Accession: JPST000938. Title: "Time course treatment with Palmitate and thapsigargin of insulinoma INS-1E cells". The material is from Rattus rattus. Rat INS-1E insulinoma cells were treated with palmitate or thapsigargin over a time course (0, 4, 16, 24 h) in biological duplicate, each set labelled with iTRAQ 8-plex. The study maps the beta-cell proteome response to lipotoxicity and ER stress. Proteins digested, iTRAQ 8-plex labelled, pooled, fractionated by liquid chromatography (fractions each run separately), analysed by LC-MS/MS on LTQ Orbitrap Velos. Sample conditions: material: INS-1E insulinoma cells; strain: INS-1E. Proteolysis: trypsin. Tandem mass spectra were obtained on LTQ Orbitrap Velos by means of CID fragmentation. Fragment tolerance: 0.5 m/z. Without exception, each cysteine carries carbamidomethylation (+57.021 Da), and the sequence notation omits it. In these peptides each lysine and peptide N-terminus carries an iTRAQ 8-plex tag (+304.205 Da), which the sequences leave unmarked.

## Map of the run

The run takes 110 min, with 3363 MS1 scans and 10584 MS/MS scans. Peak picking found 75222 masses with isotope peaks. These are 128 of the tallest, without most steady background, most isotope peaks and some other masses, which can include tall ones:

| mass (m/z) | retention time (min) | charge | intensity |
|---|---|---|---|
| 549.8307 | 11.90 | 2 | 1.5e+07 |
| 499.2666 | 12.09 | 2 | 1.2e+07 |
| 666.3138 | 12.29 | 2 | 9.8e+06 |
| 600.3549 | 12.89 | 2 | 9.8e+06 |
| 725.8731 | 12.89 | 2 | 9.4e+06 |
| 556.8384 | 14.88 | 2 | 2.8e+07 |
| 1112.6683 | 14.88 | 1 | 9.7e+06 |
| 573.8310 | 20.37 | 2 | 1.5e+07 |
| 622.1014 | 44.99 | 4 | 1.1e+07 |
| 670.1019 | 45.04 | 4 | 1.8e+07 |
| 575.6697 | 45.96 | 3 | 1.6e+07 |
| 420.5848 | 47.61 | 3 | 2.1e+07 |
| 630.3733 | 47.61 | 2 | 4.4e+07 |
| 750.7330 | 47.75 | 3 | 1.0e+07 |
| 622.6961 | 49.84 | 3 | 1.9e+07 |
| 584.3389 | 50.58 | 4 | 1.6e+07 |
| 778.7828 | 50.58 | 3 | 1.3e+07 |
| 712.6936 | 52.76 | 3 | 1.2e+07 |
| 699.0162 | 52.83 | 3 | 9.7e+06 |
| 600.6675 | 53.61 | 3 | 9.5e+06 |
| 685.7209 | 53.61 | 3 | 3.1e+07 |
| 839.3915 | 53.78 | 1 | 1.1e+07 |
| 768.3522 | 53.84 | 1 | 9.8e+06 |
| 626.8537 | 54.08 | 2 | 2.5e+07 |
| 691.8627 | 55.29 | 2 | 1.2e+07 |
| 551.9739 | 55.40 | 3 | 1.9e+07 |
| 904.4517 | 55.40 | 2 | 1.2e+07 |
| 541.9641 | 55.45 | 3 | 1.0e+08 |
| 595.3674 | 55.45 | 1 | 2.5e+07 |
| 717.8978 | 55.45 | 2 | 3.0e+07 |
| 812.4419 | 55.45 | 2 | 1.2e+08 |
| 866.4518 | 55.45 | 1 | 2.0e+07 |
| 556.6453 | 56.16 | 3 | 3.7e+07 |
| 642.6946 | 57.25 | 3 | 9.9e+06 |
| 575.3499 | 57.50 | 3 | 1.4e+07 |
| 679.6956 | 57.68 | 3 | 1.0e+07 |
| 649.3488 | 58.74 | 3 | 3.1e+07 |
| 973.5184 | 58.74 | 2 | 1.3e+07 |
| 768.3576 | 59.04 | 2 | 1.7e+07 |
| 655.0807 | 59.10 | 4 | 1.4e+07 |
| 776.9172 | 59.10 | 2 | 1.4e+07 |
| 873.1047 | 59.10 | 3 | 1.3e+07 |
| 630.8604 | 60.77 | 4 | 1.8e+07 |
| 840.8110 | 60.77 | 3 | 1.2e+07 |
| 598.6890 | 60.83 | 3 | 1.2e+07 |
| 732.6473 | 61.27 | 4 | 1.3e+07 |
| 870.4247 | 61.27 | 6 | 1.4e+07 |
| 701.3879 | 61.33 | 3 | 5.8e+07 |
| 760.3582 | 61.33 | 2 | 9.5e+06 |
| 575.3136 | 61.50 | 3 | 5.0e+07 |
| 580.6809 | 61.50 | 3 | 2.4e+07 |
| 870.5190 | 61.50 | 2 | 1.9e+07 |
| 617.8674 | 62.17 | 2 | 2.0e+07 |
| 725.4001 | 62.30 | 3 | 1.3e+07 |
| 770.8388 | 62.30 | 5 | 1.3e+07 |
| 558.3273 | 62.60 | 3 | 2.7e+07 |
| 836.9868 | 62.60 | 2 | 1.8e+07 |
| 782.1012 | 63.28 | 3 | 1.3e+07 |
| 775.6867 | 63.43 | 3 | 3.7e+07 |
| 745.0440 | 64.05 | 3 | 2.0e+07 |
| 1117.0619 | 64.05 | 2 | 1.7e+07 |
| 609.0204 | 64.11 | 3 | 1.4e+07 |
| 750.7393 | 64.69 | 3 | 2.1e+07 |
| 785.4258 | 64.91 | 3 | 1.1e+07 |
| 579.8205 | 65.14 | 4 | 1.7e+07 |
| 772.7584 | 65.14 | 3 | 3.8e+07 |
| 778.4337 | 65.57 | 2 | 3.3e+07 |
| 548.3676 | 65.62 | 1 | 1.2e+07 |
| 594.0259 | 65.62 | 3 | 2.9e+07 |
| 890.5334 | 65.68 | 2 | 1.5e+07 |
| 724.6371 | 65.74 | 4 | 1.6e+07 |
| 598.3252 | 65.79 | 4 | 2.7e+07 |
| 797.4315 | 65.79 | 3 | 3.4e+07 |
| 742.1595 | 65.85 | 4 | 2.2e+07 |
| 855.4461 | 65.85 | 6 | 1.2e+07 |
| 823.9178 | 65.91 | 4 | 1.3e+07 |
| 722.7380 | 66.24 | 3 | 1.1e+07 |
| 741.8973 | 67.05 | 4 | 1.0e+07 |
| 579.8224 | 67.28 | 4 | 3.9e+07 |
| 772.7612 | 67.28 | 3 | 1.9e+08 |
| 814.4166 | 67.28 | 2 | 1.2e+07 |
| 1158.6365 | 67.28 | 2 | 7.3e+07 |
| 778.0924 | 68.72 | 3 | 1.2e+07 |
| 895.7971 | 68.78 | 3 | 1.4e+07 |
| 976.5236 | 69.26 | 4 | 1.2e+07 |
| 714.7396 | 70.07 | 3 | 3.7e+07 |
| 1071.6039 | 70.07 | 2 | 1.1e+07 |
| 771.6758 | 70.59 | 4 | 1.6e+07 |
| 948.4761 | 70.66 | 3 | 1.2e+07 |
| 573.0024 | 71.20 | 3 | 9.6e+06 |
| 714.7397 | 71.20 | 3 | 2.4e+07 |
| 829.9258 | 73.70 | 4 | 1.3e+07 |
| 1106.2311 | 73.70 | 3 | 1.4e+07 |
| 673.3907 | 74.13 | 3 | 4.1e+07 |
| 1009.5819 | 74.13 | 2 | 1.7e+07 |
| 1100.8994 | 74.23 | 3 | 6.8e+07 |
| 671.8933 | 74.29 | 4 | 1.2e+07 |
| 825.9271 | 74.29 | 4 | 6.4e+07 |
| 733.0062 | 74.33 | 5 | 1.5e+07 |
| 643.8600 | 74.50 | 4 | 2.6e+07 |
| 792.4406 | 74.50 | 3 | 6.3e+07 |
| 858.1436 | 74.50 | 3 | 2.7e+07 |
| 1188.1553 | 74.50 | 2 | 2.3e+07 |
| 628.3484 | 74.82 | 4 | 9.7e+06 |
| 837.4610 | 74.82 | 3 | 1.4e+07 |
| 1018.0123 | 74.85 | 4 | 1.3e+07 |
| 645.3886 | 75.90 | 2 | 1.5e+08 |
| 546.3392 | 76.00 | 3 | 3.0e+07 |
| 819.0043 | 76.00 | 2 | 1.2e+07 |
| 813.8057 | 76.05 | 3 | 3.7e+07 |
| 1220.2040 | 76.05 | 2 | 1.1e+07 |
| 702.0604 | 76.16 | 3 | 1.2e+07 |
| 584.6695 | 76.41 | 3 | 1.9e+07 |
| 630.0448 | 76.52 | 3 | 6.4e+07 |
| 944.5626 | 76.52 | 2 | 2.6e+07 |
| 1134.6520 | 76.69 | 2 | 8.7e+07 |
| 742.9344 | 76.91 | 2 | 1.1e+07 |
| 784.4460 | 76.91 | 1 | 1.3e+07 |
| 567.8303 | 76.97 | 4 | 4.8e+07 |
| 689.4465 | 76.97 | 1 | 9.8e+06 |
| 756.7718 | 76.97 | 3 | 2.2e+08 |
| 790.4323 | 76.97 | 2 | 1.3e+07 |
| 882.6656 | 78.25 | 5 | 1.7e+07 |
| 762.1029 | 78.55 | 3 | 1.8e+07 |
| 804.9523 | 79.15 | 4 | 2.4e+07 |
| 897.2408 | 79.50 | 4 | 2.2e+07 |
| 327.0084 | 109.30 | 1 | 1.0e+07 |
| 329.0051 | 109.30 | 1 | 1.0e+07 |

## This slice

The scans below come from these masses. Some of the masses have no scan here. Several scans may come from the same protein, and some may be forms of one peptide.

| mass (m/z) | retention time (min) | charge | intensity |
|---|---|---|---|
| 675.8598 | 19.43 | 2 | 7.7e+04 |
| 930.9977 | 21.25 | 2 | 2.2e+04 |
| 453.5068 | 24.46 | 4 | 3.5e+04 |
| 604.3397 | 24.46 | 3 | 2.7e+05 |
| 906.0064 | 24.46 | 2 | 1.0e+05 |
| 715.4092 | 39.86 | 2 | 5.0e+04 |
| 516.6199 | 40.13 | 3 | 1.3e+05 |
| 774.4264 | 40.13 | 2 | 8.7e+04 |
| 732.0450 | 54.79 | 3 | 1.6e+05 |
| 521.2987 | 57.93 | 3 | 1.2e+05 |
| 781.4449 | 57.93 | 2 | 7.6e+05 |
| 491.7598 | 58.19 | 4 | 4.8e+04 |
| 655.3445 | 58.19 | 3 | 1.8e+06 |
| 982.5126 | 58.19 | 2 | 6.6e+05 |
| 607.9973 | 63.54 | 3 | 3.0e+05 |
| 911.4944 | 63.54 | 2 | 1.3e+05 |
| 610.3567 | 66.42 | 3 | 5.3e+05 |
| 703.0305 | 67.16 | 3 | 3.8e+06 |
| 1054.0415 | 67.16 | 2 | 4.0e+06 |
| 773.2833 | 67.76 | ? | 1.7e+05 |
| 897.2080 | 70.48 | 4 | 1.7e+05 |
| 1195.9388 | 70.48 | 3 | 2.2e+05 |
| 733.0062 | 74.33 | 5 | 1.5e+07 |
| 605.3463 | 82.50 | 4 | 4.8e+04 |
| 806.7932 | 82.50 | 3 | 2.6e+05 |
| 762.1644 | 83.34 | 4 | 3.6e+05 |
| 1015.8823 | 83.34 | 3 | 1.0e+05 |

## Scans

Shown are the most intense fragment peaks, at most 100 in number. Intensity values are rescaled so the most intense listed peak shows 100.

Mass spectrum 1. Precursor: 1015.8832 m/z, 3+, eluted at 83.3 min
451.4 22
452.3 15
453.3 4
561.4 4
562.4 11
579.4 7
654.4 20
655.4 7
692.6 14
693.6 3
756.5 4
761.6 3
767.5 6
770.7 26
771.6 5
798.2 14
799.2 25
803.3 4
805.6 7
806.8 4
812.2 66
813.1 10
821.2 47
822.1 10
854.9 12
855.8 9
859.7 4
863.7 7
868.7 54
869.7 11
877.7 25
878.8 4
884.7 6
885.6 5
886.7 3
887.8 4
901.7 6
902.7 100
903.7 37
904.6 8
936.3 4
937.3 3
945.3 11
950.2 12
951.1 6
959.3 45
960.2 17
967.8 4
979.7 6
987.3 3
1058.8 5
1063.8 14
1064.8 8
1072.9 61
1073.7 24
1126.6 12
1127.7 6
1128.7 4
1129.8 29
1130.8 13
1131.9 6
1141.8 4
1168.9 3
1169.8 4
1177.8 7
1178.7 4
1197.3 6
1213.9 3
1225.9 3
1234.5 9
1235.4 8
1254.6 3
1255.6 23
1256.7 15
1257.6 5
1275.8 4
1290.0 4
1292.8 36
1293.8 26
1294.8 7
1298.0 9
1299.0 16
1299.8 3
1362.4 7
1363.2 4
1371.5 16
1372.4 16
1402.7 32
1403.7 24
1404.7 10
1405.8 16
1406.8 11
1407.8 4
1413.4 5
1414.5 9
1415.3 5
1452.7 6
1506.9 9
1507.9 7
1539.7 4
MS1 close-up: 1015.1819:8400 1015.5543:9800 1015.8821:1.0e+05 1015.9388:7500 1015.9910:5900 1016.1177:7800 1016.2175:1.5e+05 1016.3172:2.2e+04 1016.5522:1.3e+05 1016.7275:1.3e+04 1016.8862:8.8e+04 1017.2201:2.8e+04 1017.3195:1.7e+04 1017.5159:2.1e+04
Assignment: FSDLTEEEFHTIYLNPLLQK [very strong]
Labelled peaks: 902.7 is y5, 812.2 is b11-H2O(2+), 1072.9 is b15(2+), 821.2 is b11(2+), 959.3 is b13(2+), 903.7 is y5 isotope, 1292.8 is y8, 1402.7 is b9, 1129.8 is y7, 1293.8 is y8 isotope, 770.7 is b10(2+), 877.7 is b12(2+), 1403.7 is b9 isotope, 1255.6 is b8, 451.4 is y1, 654.4 is b3, 1405.8 is y9, 1256.7 is b8 isotope, 692.6 is y3, 798.2 is y17(3+), 1130.8 is y7 isotope, 1126.6 is b7, 950.2 is b13-H2O(2+), 1406.8 is y9 isotope, 562.4 is y2-NH3, 1298.0 is y19(2+) or b19(2+), 1506.9 is y10, 1234.5 is b18(2+), 579.4 is y2, 1507.9 is y10 isotope, 805.6 is y4, 655.4 is b3 isotope, 767.5 is b4, 1127.7 is b7 isotope, 561.4 is y2-H2O, 806.8 is y4 isotope, 1275.8 is y8-NH3, 1539.7 is b10, 693.6 is y3 isotope

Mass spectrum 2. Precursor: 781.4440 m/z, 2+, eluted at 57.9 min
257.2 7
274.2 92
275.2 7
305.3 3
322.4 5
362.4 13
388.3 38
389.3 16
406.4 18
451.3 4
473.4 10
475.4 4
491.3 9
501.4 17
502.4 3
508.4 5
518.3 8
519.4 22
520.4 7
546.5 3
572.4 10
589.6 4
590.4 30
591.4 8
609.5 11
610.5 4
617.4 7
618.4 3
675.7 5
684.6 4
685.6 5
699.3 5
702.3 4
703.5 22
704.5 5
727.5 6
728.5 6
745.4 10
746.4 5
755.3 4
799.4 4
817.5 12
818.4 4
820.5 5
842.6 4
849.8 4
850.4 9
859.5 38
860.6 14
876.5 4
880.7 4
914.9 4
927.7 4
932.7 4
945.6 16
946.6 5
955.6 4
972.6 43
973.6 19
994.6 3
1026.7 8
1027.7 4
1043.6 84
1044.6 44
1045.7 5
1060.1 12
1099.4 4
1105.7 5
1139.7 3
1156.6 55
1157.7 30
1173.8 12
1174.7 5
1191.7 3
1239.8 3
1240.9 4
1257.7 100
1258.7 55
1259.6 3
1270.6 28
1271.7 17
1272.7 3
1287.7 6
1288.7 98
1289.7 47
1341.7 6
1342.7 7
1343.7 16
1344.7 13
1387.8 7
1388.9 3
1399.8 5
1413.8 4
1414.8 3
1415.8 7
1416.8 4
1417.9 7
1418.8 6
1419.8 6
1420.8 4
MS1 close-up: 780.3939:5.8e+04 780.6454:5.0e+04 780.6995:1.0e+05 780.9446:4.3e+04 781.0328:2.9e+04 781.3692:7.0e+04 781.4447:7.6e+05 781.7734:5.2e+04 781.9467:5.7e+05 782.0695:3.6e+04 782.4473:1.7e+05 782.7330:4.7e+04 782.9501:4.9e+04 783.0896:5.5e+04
Assignment: TIALNQVEDVR [very strong]
Labelled peaks: 1288.7 is b9, 274.2 is y2, 1043.6 is y9, 1156.6 is y10, 1289.7 is b9 isotope, 972.6 is y8, 859.5 is y7, 590.4 is b3, 1157.7 is y10 isotope, 519.4 is b2, 703.5 is b4, 973.6 is y8 isotope, 406.4 is b1, 501.4 is b2-H2O, 389.3 is y3, 945.6 is b6, 860.6 is y7 isotope, 1173.8 is b8, 817.5 is b5, 745.4 is y6, 572.4 is b3-H2O, 491.3 is a2, 518.3 is y4, 1026.7 is b7-H2O, 591.4 is b3 isotope, 1387.8 is b10, 520.4 is b2 isotope, 617.4 is y5, 257.2 is y2-NH3, 946.6 is b6 isotope, 1174.7 is b8 isotope, 704.5 is b4 isotope, 746.4 is y6 isotope, 927.7 is b6-H2O, 818.4 is b5 isotope, 1139.7 is y10-NH3, 1388.9 is b10 isotope, 502.4 is b2-H2O isotope, 618.4 is y5 isotope

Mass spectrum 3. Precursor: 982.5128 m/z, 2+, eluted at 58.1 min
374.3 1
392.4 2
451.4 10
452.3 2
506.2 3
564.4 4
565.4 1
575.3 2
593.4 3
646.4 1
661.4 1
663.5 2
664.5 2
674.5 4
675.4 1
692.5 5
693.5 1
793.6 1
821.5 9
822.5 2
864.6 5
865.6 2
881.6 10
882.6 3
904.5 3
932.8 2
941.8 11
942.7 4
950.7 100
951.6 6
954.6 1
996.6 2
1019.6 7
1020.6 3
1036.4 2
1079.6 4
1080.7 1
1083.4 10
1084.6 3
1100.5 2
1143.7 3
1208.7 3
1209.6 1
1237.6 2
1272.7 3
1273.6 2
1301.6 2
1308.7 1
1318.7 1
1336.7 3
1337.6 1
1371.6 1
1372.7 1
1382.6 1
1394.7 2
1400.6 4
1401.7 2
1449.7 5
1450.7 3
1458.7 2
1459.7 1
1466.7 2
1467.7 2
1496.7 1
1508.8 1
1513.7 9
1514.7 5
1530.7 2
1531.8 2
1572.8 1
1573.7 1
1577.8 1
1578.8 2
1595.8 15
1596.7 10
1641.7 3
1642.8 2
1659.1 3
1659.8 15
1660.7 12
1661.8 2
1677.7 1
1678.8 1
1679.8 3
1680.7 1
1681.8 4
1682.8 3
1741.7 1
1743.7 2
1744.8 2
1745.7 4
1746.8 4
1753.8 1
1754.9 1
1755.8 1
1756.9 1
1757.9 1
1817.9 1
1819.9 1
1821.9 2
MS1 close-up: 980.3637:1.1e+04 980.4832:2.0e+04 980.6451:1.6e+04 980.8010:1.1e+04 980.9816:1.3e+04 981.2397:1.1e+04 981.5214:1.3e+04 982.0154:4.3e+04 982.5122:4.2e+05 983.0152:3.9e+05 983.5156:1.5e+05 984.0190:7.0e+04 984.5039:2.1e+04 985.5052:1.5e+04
Assignment: SNSVEM(+15.99)DW(+31.99)VLK [strong]
Labelled peaks: 950.7 is b6-H2O, 451.4 is y1, 881.6 is y4, 1083.4 is b7, 821.5 is b5, 1513.7 is b10, 692.5 is b4, 864.6 is y4-NH3, 1514.7 is b10 isotope, 1400.6 is b9, 564.4 is y2, 674.5 is b4-H2O, 1084.6 is b7 isotope, 1272.7 is y7, 882.6 is y4 isotope, 506.2 is b2, 1143.7 is y6, 593.4 is b3, 1401.7 is b9 isotope, 392.4 is b1, 865.6 is y4-NH3 isotope, 822.5 is b5 isotope, 1273.6 is y7 isotope, 452.3 is y1 isotope, 693.5 is b4 isotope

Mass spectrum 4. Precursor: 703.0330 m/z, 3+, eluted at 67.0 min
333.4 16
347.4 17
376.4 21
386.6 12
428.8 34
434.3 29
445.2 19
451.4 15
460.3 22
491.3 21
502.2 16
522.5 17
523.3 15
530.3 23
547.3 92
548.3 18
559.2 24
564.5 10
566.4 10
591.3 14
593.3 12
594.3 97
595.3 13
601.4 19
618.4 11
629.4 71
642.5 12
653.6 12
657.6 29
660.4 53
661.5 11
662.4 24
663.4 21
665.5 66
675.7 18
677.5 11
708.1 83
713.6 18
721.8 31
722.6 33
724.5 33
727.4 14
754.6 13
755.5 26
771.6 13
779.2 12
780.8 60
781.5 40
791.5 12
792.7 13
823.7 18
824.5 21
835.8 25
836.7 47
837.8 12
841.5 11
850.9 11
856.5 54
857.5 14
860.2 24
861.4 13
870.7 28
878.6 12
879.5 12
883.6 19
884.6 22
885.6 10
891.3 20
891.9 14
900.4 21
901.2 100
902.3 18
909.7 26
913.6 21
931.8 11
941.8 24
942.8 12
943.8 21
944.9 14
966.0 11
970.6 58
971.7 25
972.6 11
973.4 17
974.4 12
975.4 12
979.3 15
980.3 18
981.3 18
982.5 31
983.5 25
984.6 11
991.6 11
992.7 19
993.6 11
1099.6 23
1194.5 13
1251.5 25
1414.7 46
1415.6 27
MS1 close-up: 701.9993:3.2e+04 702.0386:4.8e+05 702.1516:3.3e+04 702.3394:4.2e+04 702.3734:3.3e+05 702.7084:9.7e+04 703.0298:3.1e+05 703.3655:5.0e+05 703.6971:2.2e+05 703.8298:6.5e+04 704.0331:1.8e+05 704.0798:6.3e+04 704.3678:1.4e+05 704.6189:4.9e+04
Assignment: AM(+15.99)AVPW(+31.99)EGGPVLSAVDR [strong]
Labelled peaks: 594.3 is b3, 547.3 is y5, 708.1 is y13(2+), 780.8 is b12(2+), 970.6 is y10, 856.5 is y8, 660.4 is y6, 1414.7 is y13, 428.8 is y8(2+), 724.5 is b11(2+), 1415.6 is y13 isotope, 909.7 is b15(2+), 971.7 is y10 isotope, 1251.5 is b9, 860.2 is b14(2+), 530.3 is y5-NH3, 1099.6 is y11, 460.3 is y4, 913.6 is y9, 376.4 is b1, 824.5 is b13(2+), 548.3 is y5 isotope, 523.3 is b2, 857.5 is y8 isotope, 595.3 is b3 isotope, 1194.5 is b8, 661.5 is y6 isotope, 566.4 is a3

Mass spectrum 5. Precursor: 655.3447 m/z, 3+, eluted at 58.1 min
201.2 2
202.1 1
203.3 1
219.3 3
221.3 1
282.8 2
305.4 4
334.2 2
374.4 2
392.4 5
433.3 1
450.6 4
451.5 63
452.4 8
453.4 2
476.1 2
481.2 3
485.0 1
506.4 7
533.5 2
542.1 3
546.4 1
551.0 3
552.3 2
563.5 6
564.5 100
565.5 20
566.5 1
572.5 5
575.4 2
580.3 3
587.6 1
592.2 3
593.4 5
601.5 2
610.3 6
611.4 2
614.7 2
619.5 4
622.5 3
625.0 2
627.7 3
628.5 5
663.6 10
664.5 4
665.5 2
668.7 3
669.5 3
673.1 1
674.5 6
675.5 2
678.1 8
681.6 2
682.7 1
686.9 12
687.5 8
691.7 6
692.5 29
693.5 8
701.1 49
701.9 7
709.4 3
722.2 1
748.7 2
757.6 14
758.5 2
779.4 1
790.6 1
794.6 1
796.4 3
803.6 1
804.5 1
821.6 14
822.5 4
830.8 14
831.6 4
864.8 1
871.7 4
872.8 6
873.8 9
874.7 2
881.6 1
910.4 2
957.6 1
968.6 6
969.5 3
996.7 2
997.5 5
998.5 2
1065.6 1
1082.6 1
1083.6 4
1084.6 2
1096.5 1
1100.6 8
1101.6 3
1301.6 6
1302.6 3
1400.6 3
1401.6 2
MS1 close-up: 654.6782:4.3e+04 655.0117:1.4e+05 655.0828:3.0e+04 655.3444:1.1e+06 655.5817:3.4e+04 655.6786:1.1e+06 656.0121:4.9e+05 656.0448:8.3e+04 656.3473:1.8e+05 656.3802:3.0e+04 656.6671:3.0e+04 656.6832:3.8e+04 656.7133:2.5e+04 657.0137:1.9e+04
Same neutral mass as scan 3, at another charge and at about the same time. Recurring here: scan 3's b1, b2, b3, b4, b5, b7, y1 and y2.
Assignment: SNSVEM(+15.99)DW(+31.99)VLK [strong]
Labelled peaks: 564.5 is y2, 451.5 is y1, 701.1 is b9(2+), 692.5 is b4, 565.5 is y2 isotope, 821.6 is b5, 757.6 is b10(2+), 686.9 is y8(2+), 663.6 is y3, 452.4 is y1 isotope, 693.5 is b4 isotope, 506.4 is b2, 1301.6 is b8, 968.6 is b6, 674.5 is b4-H2O, 593.4 is b3, 572.5 is y6(2+), 392.4 is b1, 664.5 is y3 isotope, 822.5 is b5 isotope, 1083.6 is b7, 1302.6 is b8 isotope, 969.5 is b6 isotope, 996.7 is y5, 282.8 is y2(2+), 1084.6 is b7 isotope

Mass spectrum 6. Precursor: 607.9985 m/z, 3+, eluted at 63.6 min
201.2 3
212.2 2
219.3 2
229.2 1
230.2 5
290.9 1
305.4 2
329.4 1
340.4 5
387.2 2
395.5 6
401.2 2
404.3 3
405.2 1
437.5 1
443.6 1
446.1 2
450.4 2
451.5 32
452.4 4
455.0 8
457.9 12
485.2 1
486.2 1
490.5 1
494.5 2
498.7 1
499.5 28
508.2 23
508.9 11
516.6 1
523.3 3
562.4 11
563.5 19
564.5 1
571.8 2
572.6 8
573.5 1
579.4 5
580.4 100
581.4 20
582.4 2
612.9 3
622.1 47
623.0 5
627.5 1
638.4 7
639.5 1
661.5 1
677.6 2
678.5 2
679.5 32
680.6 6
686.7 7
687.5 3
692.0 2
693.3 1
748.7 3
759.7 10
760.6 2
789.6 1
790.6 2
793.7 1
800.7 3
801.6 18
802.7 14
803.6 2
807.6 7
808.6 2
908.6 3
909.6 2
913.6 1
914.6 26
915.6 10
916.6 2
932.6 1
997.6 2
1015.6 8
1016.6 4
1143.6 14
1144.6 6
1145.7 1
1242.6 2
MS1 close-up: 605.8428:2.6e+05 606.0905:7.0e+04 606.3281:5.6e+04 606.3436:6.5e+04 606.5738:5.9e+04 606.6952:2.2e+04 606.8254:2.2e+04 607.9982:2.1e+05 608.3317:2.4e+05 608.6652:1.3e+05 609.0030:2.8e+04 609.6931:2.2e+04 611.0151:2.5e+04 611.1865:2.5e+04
Assignment: W(+31.99)DYLTQVEK [strong]
Labelled peaks: 580.4 is y2, 622.1 is b7(2+), 679.5 is y3, 451.5 is y1, 499.5 is b5-H2O(2+), 914.6 is b4, 508.2 is b5(2+), 581.4 is y2 isotope, 563.5 is b6-H2O(2+) or y2-NH3, 801.6 is b3, 1143.6 is b6, 457.9 is b4(2+), 562.4 is y2-H2O, 915.6 is b4 isotope, 1015.6 is b5, 455.0 is y5(2+), 572.6 is b6(2+), 807.6 is y4, 638.4 is b2, 1144.6 is b6 isotope, 680.6 is y3 isotope, 395.5 is y4-H2O(2+), 340.4 is y3(2+), 1016.6 is b5 isotope, 452.4 is y1 isotope, 908.6 is y5, 523.3 is b1, 404.3 is y4(2+), 612.9 is b7-H2O(2+), 997.6 is b5-H2O, 1242.6 is b7, 808.6 is y4 isotope, 909.6 is y5 isotope, 639.5 is b2 isotope

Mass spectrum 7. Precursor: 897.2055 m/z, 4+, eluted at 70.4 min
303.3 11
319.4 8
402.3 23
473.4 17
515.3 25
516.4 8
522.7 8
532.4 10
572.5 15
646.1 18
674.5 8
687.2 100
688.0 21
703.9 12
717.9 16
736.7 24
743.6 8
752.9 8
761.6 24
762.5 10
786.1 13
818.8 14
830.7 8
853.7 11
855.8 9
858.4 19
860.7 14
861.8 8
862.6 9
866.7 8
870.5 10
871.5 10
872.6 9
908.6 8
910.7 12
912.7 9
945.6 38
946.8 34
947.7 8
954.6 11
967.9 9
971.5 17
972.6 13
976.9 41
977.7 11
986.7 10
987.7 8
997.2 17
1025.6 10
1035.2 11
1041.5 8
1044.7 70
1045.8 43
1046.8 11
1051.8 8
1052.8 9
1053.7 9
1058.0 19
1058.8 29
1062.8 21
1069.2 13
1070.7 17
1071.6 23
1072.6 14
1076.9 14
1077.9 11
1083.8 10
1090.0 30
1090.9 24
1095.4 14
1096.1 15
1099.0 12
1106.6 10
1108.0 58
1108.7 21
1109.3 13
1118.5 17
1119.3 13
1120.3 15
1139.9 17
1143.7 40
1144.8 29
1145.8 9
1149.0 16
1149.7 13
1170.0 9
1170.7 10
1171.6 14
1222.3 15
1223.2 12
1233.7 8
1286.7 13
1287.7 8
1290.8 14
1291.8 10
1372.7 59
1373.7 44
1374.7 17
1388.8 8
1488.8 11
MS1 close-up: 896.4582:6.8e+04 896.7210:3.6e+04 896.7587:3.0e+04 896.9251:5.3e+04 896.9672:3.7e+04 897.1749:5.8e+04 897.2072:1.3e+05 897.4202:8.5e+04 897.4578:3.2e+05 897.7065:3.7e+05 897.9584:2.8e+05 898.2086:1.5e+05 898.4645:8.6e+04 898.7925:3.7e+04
Assignment: NITQIAVVM(+15.99)GSCTAGGAYVPAM(+15.99)ADENIIVQR [very strong]
Labelled peaks: 687.2 is y12(2+), 1044.7 is b7, 1372.7 is y12, 1108.0 is b19(2+), 1373.7 is y12 isotope, 1045.8 is b7 isotope, 976.9 is b17(2+), 1143.7 is b8, 945.6 is b6, 1144.8 is b8 isotope, 515.3 is y4, 402.3 is y3, 1058.0 is b18(2+), 1120.3 is y21(2+), 1222.3 is y23(2+), 1290.8 is b9, 910.7 is y17(2+), 853.7 is y15(2+), 303.3 is y2, 986.7 is y8, 1291.8 is b9 isotope, 532.4 is b2, 871.5 is y7, 912.7 is b15(2+), 516.4 is y4 isotope, 987.7 is y8 isotope

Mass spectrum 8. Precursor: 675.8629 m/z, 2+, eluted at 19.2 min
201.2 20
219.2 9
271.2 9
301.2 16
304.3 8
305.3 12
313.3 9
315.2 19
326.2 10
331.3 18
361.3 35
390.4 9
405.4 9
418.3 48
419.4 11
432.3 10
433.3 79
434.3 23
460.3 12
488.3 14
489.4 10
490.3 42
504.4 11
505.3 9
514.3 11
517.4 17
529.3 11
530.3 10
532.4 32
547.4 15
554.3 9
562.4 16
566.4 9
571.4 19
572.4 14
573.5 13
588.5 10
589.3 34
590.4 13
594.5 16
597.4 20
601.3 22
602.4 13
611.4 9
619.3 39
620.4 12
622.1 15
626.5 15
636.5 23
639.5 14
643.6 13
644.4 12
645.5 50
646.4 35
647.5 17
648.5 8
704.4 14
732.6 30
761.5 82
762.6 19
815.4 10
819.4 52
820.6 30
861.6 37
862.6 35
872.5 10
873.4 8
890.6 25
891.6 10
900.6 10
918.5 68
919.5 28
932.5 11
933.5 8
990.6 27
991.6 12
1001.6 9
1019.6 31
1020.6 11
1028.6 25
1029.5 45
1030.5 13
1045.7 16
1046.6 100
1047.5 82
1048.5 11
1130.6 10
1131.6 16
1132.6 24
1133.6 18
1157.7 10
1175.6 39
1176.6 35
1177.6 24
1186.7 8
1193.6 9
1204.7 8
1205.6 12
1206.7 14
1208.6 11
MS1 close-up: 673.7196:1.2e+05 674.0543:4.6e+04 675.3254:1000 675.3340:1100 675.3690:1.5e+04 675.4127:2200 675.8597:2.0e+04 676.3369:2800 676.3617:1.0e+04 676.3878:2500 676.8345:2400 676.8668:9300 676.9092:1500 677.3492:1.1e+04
Assignment: QVSIEEGER [very strong]
Labelled peaks: 433.3 is b1, 918.5 is y8, 819.4 is y7, 1029.5 is b7-H2O, 490.3 is y4, 619.3 is y5, 861.6 is b5, 361.3 is y3, 532.4 is b2, 820.6 is y7 isotope, 732.6 is b4, 919.5 is y8 isotope, 990.6 is b6, 434.3 is b1 isotope, 601.3 is y5-H2O or b3-H2O, 1030.5 is b7-H2O isotope, 991.6 is b6 isotope, 620.4 is y5 isotope, 504.4 is a2, 405.4 is a1, 304.3 is y2

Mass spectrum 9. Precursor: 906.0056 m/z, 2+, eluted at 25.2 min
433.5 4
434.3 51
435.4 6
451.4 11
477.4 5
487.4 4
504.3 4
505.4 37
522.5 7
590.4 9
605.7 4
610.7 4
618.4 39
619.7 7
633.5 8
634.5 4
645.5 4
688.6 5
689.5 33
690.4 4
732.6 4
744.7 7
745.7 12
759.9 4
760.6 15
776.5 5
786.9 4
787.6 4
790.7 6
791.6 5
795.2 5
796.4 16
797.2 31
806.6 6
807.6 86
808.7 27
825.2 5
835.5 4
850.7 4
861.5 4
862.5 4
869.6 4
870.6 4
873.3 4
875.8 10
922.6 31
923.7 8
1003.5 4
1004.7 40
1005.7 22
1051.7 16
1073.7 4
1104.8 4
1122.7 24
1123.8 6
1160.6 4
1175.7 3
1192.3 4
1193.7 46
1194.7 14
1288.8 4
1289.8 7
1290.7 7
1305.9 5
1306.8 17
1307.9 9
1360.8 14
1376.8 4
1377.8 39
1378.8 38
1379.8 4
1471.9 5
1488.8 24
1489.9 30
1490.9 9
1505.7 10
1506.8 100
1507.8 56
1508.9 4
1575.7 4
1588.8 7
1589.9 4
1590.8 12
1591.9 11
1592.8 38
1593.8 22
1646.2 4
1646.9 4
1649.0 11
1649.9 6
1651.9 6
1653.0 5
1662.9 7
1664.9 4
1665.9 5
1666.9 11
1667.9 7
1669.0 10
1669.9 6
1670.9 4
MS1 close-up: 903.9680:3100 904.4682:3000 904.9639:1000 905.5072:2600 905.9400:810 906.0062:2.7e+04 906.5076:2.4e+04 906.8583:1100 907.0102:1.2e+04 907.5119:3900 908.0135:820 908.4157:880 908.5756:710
Assignment: EALAAEDREAK [very strong]
Labelled peaks: 807.6 is y4, 434.3 is b1, 1193.7 is y8, 1004.7 is b7, 618.4 is b3, 1377.8 is y10, 1378.8 is y10 isotope, 505.4 is b2, 689.5 is b4, 922.6 is y5, 808.7 is y4 isotope, 1122.7 is y7, 1005.7 is b7 isotope, 1306.8 is y9, 1051.7 is y6, 760.6 is b5, 1360.8 is b10, 1194.7 is y8 isotope, 451.4 is y1, 590.4 is a3, 1307.9 is y9 isotope, 633.5 is y3-H2O, 923.7 is y5 isotope, 522.5 is y2, 435.4 is b1 isotope, 1123.8 is y7 isotope, 477.4 is a2, 690.4 is b4 isotope, 1288.8 is y9-H2O, 1160.6 is b8, 487.4 is b2-H2O, 1104.8 is y7-H2O, 1175.7 is y8-H2O

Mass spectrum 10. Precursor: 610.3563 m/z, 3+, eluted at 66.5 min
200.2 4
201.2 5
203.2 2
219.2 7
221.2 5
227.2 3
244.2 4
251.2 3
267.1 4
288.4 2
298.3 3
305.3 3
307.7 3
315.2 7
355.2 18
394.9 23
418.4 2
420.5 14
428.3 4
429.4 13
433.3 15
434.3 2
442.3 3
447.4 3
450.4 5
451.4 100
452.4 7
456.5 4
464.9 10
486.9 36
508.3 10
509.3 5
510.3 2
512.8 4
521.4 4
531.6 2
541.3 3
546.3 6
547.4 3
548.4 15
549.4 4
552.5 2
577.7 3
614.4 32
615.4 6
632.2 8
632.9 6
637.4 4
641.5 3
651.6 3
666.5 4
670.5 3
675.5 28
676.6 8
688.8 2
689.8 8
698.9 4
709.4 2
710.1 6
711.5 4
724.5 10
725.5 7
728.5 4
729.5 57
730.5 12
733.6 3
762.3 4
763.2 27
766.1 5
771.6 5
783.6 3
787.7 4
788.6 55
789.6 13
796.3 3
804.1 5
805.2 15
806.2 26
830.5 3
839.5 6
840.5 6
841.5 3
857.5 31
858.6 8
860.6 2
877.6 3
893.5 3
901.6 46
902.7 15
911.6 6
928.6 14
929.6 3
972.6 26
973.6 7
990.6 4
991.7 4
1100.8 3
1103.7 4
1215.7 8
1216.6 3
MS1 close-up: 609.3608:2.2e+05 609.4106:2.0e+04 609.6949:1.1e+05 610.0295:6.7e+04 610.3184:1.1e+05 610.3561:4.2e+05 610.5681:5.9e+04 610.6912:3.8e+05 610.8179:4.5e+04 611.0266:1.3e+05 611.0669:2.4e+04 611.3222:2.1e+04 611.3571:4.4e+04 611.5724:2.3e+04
Assignment: QLELLAQDYK [very strong]
Labelled peaks: 451.4 is y1, 729.5 is y3, 788.6 is b4, 901.6 is b5, 486.9 is b6(2+), 614.4 is y2, 857.5 is y4, 675.5 is b3, 972.6 is b6, 394.9 is b4(2+), 433.3 is b1, 902.7 is b5 isotope, 928.6 is y5, 789.6 is b4 isotope, 429.4 is y4(2+), 730.5 is y3 isotope, 464.9 is y5(2+), 858.6 is y4 isotope, 1215.7 is b8, 676.6 is b3 isotope, 452.4 is y1 isotope, 973.6 is b6 isotope, 615.4 is y2 isotope, 839.5 is y4-H2O, 546.3 is b2, 521.4 is y6(2+), 711.5 is y3-H2O, 698.9 is y9(2+), 1216.6 is b8 isotope, 1100.8 is b7, 929.6 is y5 isotope, 547.4 is b2 isotope

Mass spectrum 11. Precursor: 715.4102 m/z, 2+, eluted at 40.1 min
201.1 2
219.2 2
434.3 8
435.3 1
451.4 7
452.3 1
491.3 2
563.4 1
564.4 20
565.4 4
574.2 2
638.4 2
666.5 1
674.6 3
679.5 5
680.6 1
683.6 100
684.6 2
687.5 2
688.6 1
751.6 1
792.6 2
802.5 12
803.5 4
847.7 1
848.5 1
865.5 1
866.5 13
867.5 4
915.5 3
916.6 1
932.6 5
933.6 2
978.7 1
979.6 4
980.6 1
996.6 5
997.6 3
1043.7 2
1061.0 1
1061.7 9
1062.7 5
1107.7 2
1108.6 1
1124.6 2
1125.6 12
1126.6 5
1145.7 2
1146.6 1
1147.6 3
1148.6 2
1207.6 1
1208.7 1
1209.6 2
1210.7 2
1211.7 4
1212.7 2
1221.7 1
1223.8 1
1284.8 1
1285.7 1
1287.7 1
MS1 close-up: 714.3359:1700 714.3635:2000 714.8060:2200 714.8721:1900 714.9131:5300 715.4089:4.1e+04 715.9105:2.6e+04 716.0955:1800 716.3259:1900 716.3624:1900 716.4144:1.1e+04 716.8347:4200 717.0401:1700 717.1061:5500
Assignment: EGM(+15.99)IDIK [very strong]
Labelled peaks: 564.4 is y2, 866.5 is b5, 434.3 is b1, 451.4 is y1, 996.6 is y6, 679.5 is y3, 867.5 is b5 isotope, 565.4 is y2 isotope, 997.6 is y6 isotope, 638.4 is b3, 792.6 is y4, 452.3 is y1 isotope, 435.3 is b1 isotope, 680.6 is y3 isotope

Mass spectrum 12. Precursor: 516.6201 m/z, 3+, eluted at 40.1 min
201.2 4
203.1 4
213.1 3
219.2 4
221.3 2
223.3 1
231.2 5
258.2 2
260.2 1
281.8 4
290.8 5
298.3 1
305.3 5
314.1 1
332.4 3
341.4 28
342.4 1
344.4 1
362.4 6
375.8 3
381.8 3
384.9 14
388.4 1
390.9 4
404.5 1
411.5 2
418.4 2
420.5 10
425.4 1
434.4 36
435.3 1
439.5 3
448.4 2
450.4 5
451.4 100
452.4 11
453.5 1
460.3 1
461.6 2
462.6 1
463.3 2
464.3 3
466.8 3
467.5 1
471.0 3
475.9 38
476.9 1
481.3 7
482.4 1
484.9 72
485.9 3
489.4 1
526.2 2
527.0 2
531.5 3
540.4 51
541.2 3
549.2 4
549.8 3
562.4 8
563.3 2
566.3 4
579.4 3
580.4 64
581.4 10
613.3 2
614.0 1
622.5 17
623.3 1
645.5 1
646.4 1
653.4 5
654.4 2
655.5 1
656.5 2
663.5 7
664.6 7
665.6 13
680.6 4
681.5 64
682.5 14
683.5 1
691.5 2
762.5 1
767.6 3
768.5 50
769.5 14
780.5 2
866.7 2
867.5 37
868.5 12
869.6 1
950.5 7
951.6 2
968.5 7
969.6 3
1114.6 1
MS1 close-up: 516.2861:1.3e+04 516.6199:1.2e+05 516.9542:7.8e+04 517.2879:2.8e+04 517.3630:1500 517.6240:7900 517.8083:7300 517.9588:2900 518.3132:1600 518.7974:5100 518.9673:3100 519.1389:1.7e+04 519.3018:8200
Assignment: GFGSDVTEK [very strong]
Labelled peaks: 451.4 is y1, 484.9 is b7(2+), 681.5 is y3, 580.4 is y2, 540.4 is b8-H2O(2+), 768.5 is b5, 475.9 is b7-H2O(2+), 867.5 is b6, 434.4 is b6(2+), 341.4 is y3(2+), 769.5 is b5 isotope, 682.5 is y3 isotope, 384.9 is b5(2+), 868.5 is b6 isotope, 452.4 is y1 isotope, 581.4 is y2 isotope, 562.4 is y2-H2O, 663.5 is y3-H2O, 968.5 is b7, 481.3 is a2, 950.5 is b7-H2O, 362.4 is b1, 653.4 is b4, 390.9 is y4(2+), 566.3 is b3, 375.8 is b5-H2O(2+), 969.6 is b7 isotope, 951.6 is b7-H2O isotope, 654.4 is b4 isotope, 780.5 is y4, 563.3 is y2-H2O isotope

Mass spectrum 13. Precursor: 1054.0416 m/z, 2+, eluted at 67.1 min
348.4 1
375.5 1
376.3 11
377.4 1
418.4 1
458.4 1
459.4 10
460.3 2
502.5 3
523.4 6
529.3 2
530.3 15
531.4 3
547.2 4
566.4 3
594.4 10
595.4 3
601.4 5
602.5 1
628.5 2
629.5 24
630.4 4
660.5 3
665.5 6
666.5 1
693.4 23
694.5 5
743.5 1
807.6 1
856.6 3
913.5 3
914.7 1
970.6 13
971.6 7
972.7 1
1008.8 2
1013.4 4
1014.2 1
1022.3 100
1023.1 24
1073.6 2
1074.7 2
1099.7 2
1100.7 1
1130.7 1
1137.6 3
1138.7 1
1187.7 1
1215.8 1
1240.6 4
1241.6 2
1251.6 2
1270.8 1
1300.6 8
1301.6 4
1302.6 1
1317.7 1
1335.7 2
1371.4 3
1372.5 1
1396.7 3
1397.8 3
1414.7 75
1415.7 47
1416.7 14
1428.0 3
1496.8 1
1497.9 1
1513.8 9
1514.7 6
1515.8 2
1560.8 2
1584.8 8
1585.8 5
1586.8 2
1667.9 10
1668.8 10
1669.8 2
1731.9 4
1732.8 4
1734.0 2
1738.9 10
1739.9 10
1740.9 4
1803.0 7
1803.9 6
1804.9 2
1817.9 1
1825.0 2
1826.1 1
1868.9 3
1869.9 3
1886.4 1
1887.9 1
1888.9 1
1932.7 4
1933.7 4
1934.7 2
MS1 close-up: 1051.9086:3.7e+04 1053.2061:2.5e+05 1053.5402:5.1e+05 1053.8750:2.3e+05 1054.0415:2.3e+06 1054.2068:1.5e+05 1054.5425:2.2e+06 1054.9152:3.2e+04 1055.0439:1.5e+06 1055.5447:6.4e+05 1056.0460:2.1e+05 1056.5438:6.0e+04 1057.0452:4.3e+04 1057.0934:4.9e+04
The same neutral mass as scan 4, at another charge and at about the same time. The peaks in common include that scan's b9, y5, y6, y8, y9, y10, y11 and y13.
Assignment: AM(+15.99)AVPW(+31.99)EGGPVLSAVDR [strong]
Labelled peaks: 1414.7 is y13, 1415.7 is y13 isotope, 693.4 is b4, 530.3 is y5-NH3, 970.6 is y10, 376.3 is b1, 594.4 is b3, 1513.8 is y14, 1300.6 is y12-NH3, 1584.8 is y15, 971.6 is y10 isotope, 523.4 is b2, 665.5 is a4, 1514.7 is y14 isotope, 1585.8 is y15 isotope, 694.5 is b4 isotope, 1732.8 is y16 isotope, 1731.9 is y16, 1301.6 is y12-NH3 isotope, 547.2 is y5, 856.6 is y8, 660.5 is y6, 913.5 is y9, 1137.6 is b7, 531.4 is y5-NH3 isotope, 595.4 is b3 isotope, 566.4 is a3, 1396.7 is y13-H2O, 1099.7 is y11, 1560.8 is b12, 1251.6 is b9, 1138.7 is b7 isotope, 1100.7 is y11 isotope, 914.7 is y9 isotope, 377.4 is b1 isotope

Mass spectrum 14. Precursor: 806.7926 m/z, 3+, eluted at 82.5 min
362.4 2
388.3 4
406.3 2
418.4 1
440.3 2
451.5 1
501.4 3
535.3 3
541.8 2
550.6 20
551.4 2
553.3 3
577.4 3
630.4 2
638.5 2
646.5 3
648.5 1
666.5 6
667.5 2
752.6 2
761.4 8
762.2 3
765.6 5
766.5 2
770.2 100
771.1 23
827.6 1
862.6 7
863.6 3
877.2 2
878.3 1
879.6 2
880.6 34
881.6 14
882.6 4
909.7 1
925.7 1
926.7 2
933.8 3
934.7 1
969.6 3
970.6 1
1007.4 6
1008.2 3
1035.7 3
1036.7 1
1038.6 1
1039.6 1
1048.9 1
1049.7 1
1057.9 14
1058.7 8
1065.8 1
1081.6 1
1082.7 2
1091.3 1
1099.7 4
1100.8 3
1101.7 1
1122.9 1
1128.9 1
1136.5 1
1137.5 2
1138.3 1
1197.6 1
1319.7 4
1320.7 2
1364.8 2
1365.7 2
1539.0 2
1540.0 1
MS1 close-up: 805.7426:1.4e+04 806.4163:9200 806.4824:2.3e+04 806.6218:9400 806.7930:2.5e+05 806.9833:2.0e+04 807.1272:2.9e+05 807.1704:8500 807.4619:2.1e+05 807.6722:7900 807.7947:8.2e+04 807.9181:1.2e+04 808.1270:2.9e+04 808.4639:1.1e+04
Assignment: TFLVDPNLDLSIRELVNR [very strong]
Labelled peaks: 770.2 is y13(2+), 880.6 is b5, 550.6 is y9(2+), 862.6 is b5-H2O, 666.5 is b3, 765.6 is b4, 388.3 is y3, 1319.7 is b9, 1099.7 is y9, 501.4 is y4, 863.6 is b5-H2O isotope, 553.3 is b2, 933.8 is y16(2+), 535.3 is b2-H2O, 969.6 is y8-NH3, 877.2 is y15(2+), 630.4 is y5, 406.3 is b1, 1320.7 is b9 isotope, 766.5 is b4 isotope, 667.5 is b3 isotope, 970.6 is y8-NH3 isotope

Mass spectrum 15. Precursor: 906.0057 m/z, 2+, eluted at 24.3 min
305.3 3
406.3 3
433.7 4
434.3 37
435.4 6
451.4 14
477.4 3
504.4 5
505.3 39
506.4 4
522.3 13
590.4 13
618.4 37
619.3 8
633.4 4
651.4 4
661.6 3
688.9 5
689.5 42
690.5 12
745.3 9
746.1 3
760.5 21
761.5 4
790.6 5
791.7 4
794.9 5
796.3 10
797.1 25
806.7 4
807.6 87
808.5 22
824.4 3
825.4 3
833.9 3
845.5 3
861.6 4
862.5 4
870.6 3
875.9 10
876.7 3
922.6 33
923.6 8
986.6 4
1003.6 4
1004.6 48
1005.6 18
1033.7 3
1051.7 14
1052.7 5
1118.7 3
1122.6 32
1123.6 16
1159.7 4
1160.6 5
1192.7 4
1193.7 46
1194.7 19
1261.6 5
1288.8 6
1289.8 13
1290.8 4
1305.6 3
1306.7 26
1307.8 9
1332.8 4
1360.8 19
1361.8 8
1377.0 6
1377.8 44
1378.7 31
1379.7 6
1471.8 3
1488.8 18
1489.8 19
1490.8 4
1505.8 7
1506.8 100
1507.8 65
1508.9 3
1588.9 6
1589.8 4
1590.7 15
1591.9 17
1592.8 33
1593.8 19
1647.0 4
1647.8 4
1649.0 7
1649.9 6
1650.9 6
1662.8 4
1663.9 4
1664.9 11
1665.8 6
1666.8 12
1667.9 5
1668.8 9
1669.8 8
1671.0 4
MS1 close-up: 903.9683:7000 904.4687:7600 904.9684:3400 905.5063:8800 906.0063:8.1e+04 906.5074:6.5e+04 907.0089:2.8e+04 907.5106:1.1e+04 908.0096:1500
The same precursor as scan 9. Shared peaks include scan 9's y2, y4, y5, y6, y7, y8, y9 and y10.
Assignment: EALAAEDREAK [very strong]
Labelled peaks: 807.6 is y4, 1004.6 is b7, 1193.7 is y8, 1377.8 is y10, 689.5 is b4 or y10(2+), 505.3 is b2, 434.3 is b1, 618.4 is b3, 922.6 is y5, 1122.6 is y7, 1378.7 is y10 isotope, 1306.7 is y9, 808.5 is y4 isotope, 760.5 is b5, 1360.8 is b10 or y10-NH3, 1194.7 is y8 isotope, 1005.6 is b7 isotope, 1123.6 is y7 isotope, 451.4 is y1, 1051.7 is y6, 1289.8 is b9 or y9-NH3, 522.3 is y2, 590.4 is a3, 1307.8 is y9 isotope, 923.6 is y5 isotope, 619.3 is b3 isotope, 1288.8 is y9-H2O, 435.4 is b1 isotope, 790.6 is y4-NH3, 504.4 is y2-H2O, 1160.6 is b8, 1052.7 is y6 isotope, 506.4 is b2 isotope, 1332.8 is a10, 761.5 is b5 isotope, 651.4 is y3, 986.6 is b7-H2O, 633.4 is y3-H2O, 477.4 is a2, 406.3 is a1, 1033.7 is y6-H2O

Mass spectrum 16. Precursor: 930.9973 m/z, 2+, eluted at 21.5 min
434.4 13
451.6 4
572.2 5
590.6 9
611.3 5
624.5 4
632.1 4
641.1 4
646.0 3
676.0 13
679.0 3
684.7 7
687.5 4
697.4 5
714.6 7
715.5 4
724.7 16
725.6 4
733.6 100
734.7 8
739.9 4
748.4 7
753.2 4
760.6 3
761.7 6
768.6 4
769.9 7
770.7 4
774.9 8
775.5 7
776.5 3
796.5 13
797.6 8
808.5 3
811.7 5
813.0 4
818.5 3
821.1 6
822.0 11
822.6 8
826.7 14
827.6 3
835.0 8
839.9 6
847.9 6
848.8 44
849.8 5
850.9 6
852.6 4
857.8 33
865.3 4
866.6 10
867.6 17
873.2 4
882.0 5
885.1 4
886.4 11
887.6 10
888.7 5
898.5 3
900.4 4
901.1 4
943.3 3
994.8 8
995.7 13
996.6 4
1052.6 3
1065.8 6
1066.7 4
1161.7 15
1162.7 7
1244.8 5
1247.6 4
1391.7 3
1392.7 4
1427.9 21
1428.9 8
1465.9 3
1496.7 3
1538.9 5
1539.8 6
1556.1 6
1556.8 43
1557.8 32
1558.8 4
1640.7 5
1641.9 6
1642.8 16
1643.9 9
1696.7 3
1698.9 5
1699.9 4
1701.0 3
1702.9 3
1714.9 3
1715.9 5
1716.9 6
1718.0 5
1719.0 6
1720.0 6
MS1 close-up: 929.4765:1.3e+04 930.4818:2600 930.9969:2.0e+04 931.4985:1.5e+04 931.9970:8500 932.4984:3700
Assignment: EKQAREDTEF [very strong]
Labelled peaks: 733.6 is b7(2+), 848.8 is b9(2+) or b2-H2O, 1427.9 is y9, 867.6 is y7, 724.7 is b7-H2O(2+), 796.5 is y6, 676.0 is b6(2+), 434.4 is b1, 995.7 is y8, 866.6 is b2, 994.8 is b3, 1428.9 is y9 isotope, 797.6 is y6 isotope, 1065.8 is b4, 1066.7 is b4 isotope, 996.6 is y8 isotope, 1465.9 is b7

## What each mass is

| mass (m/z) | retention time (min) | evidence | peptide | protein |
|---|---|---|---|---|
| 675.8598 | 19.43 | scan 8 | QVSIEEGER | Rab6a |
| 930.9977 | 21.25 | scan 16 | EKQAREDTEF | Cacybp |
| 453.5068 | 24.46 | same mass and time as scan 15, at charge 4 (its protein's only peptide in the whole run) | EALAAEDREAK | Trip11 (rests on one peptide) |
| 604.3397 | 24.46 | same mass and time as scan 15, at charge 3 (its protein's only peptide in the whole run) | EALAAEDREAK | Trip11 (rests on one peptide) |
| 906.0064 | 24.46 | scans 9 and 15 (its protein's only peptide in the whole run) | EALAAEDREAK | Trip11 (rests on one peptide) |
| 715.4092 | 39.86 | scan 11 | EGM(+15.99)IDIK | a variant or close relative of Rab6a |
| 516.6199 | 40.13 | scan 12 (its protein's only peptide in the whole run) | GFGSDVTEK | Etnk1 (rests on one peptide) |
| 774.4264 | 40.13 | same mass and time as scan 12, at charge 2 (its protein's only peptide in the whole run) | GFGSDVTEK | Etnk1 (rests on one peptide) |
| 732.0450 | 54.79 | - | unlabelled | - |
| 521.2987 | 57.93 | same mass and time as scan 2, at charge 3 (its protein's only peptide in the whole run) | TIALNQVEDVR | Timm50 (rests on one peptide) |
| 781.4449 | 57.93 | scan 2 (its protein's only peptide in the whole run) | TIALNQVEDVR | Timm50 (rests on one peptide) |
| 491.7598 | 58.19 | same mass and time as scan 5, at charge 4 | SNSVEM(+15.99)DW(+31.99)VLK | Hnrnph2 |
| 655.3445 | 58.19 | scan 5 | SNSVEM(+15.99)DW(+31.99)VLK | Hnrnph2 |
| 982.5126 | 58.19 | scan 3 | SNSVEM(+15.99)DW(+31.99)VLK | Hnrnph2 |
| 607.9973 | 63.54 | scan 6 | W(+31.99)DYLTQVEK | Cacybp |
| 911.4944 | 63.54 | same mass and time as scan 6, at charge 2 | W(+31.99)DYLTQVEK | Cacybp |
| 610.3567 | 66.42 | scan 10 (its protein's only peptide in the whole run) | QLELLAQDYK | Mfn2 (rests on one peptide) |
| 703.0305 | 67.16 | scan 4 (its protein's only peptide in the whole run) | AM(+15.99)AVPW(+31.99)EGGPVLSAVDR | Washc2c (rests on one peptide) |
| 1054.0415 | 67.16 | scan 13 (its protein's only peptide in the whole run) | AM(+15.99)AVPW(+31.99)EGGPVLSAVDR | Washc2c (rests on one peptide) |
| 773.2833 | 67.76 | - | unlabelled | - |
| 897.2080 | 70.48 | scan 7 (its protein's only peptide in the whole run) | NITQIAVVM(+15.99)GSCTAGGAYVPAM(+15.99)ADENIIVQR | Mccc2 (rests on one peptide) |
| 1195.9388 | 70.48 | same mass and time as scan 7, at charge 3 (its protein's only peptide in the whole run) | NITQIAVVM(+15.99)GSCTAGGAYVPAM(+15.99)ADENIIVQR | Mccc2 (rests on one peptide) |
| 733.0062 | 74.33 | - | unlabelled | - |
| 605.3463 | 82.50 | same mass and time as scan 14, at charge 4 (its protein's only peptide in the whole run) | TFLVDPNLDLSIRELVNR | Tubgcp2 (rests on one peptide) |
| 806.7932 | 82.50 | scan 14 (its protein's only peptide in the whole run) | TFLVDPNLDLSIRELVNR | Tubgcp2 (rests on one peptide) |
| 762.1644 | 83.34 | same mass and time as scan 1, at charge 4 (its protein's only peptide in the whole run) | FSDLTEEEFHTIYLNPLLQK | Ctsf (rests on one peptide) |
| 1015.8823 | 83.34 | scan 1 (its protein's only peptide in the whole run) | FSDLTEEEFHTIYLNPLLQK | Ctsf (rests on one peptide) |

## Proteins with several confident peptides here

- Scans 6 and 16: 2 peptides of Calcyclin-binding protein (Cacybp, Q6AYK6, Rattus norvegicus). These scans cover residues 164-172 and 220-229 of its 229 residues.
- Scans 8 and 11: 2 peptides of Ras-related protein Rab-6A (Rab6a, Q9WVB1, Rattus norvegicus) or of its close relatives.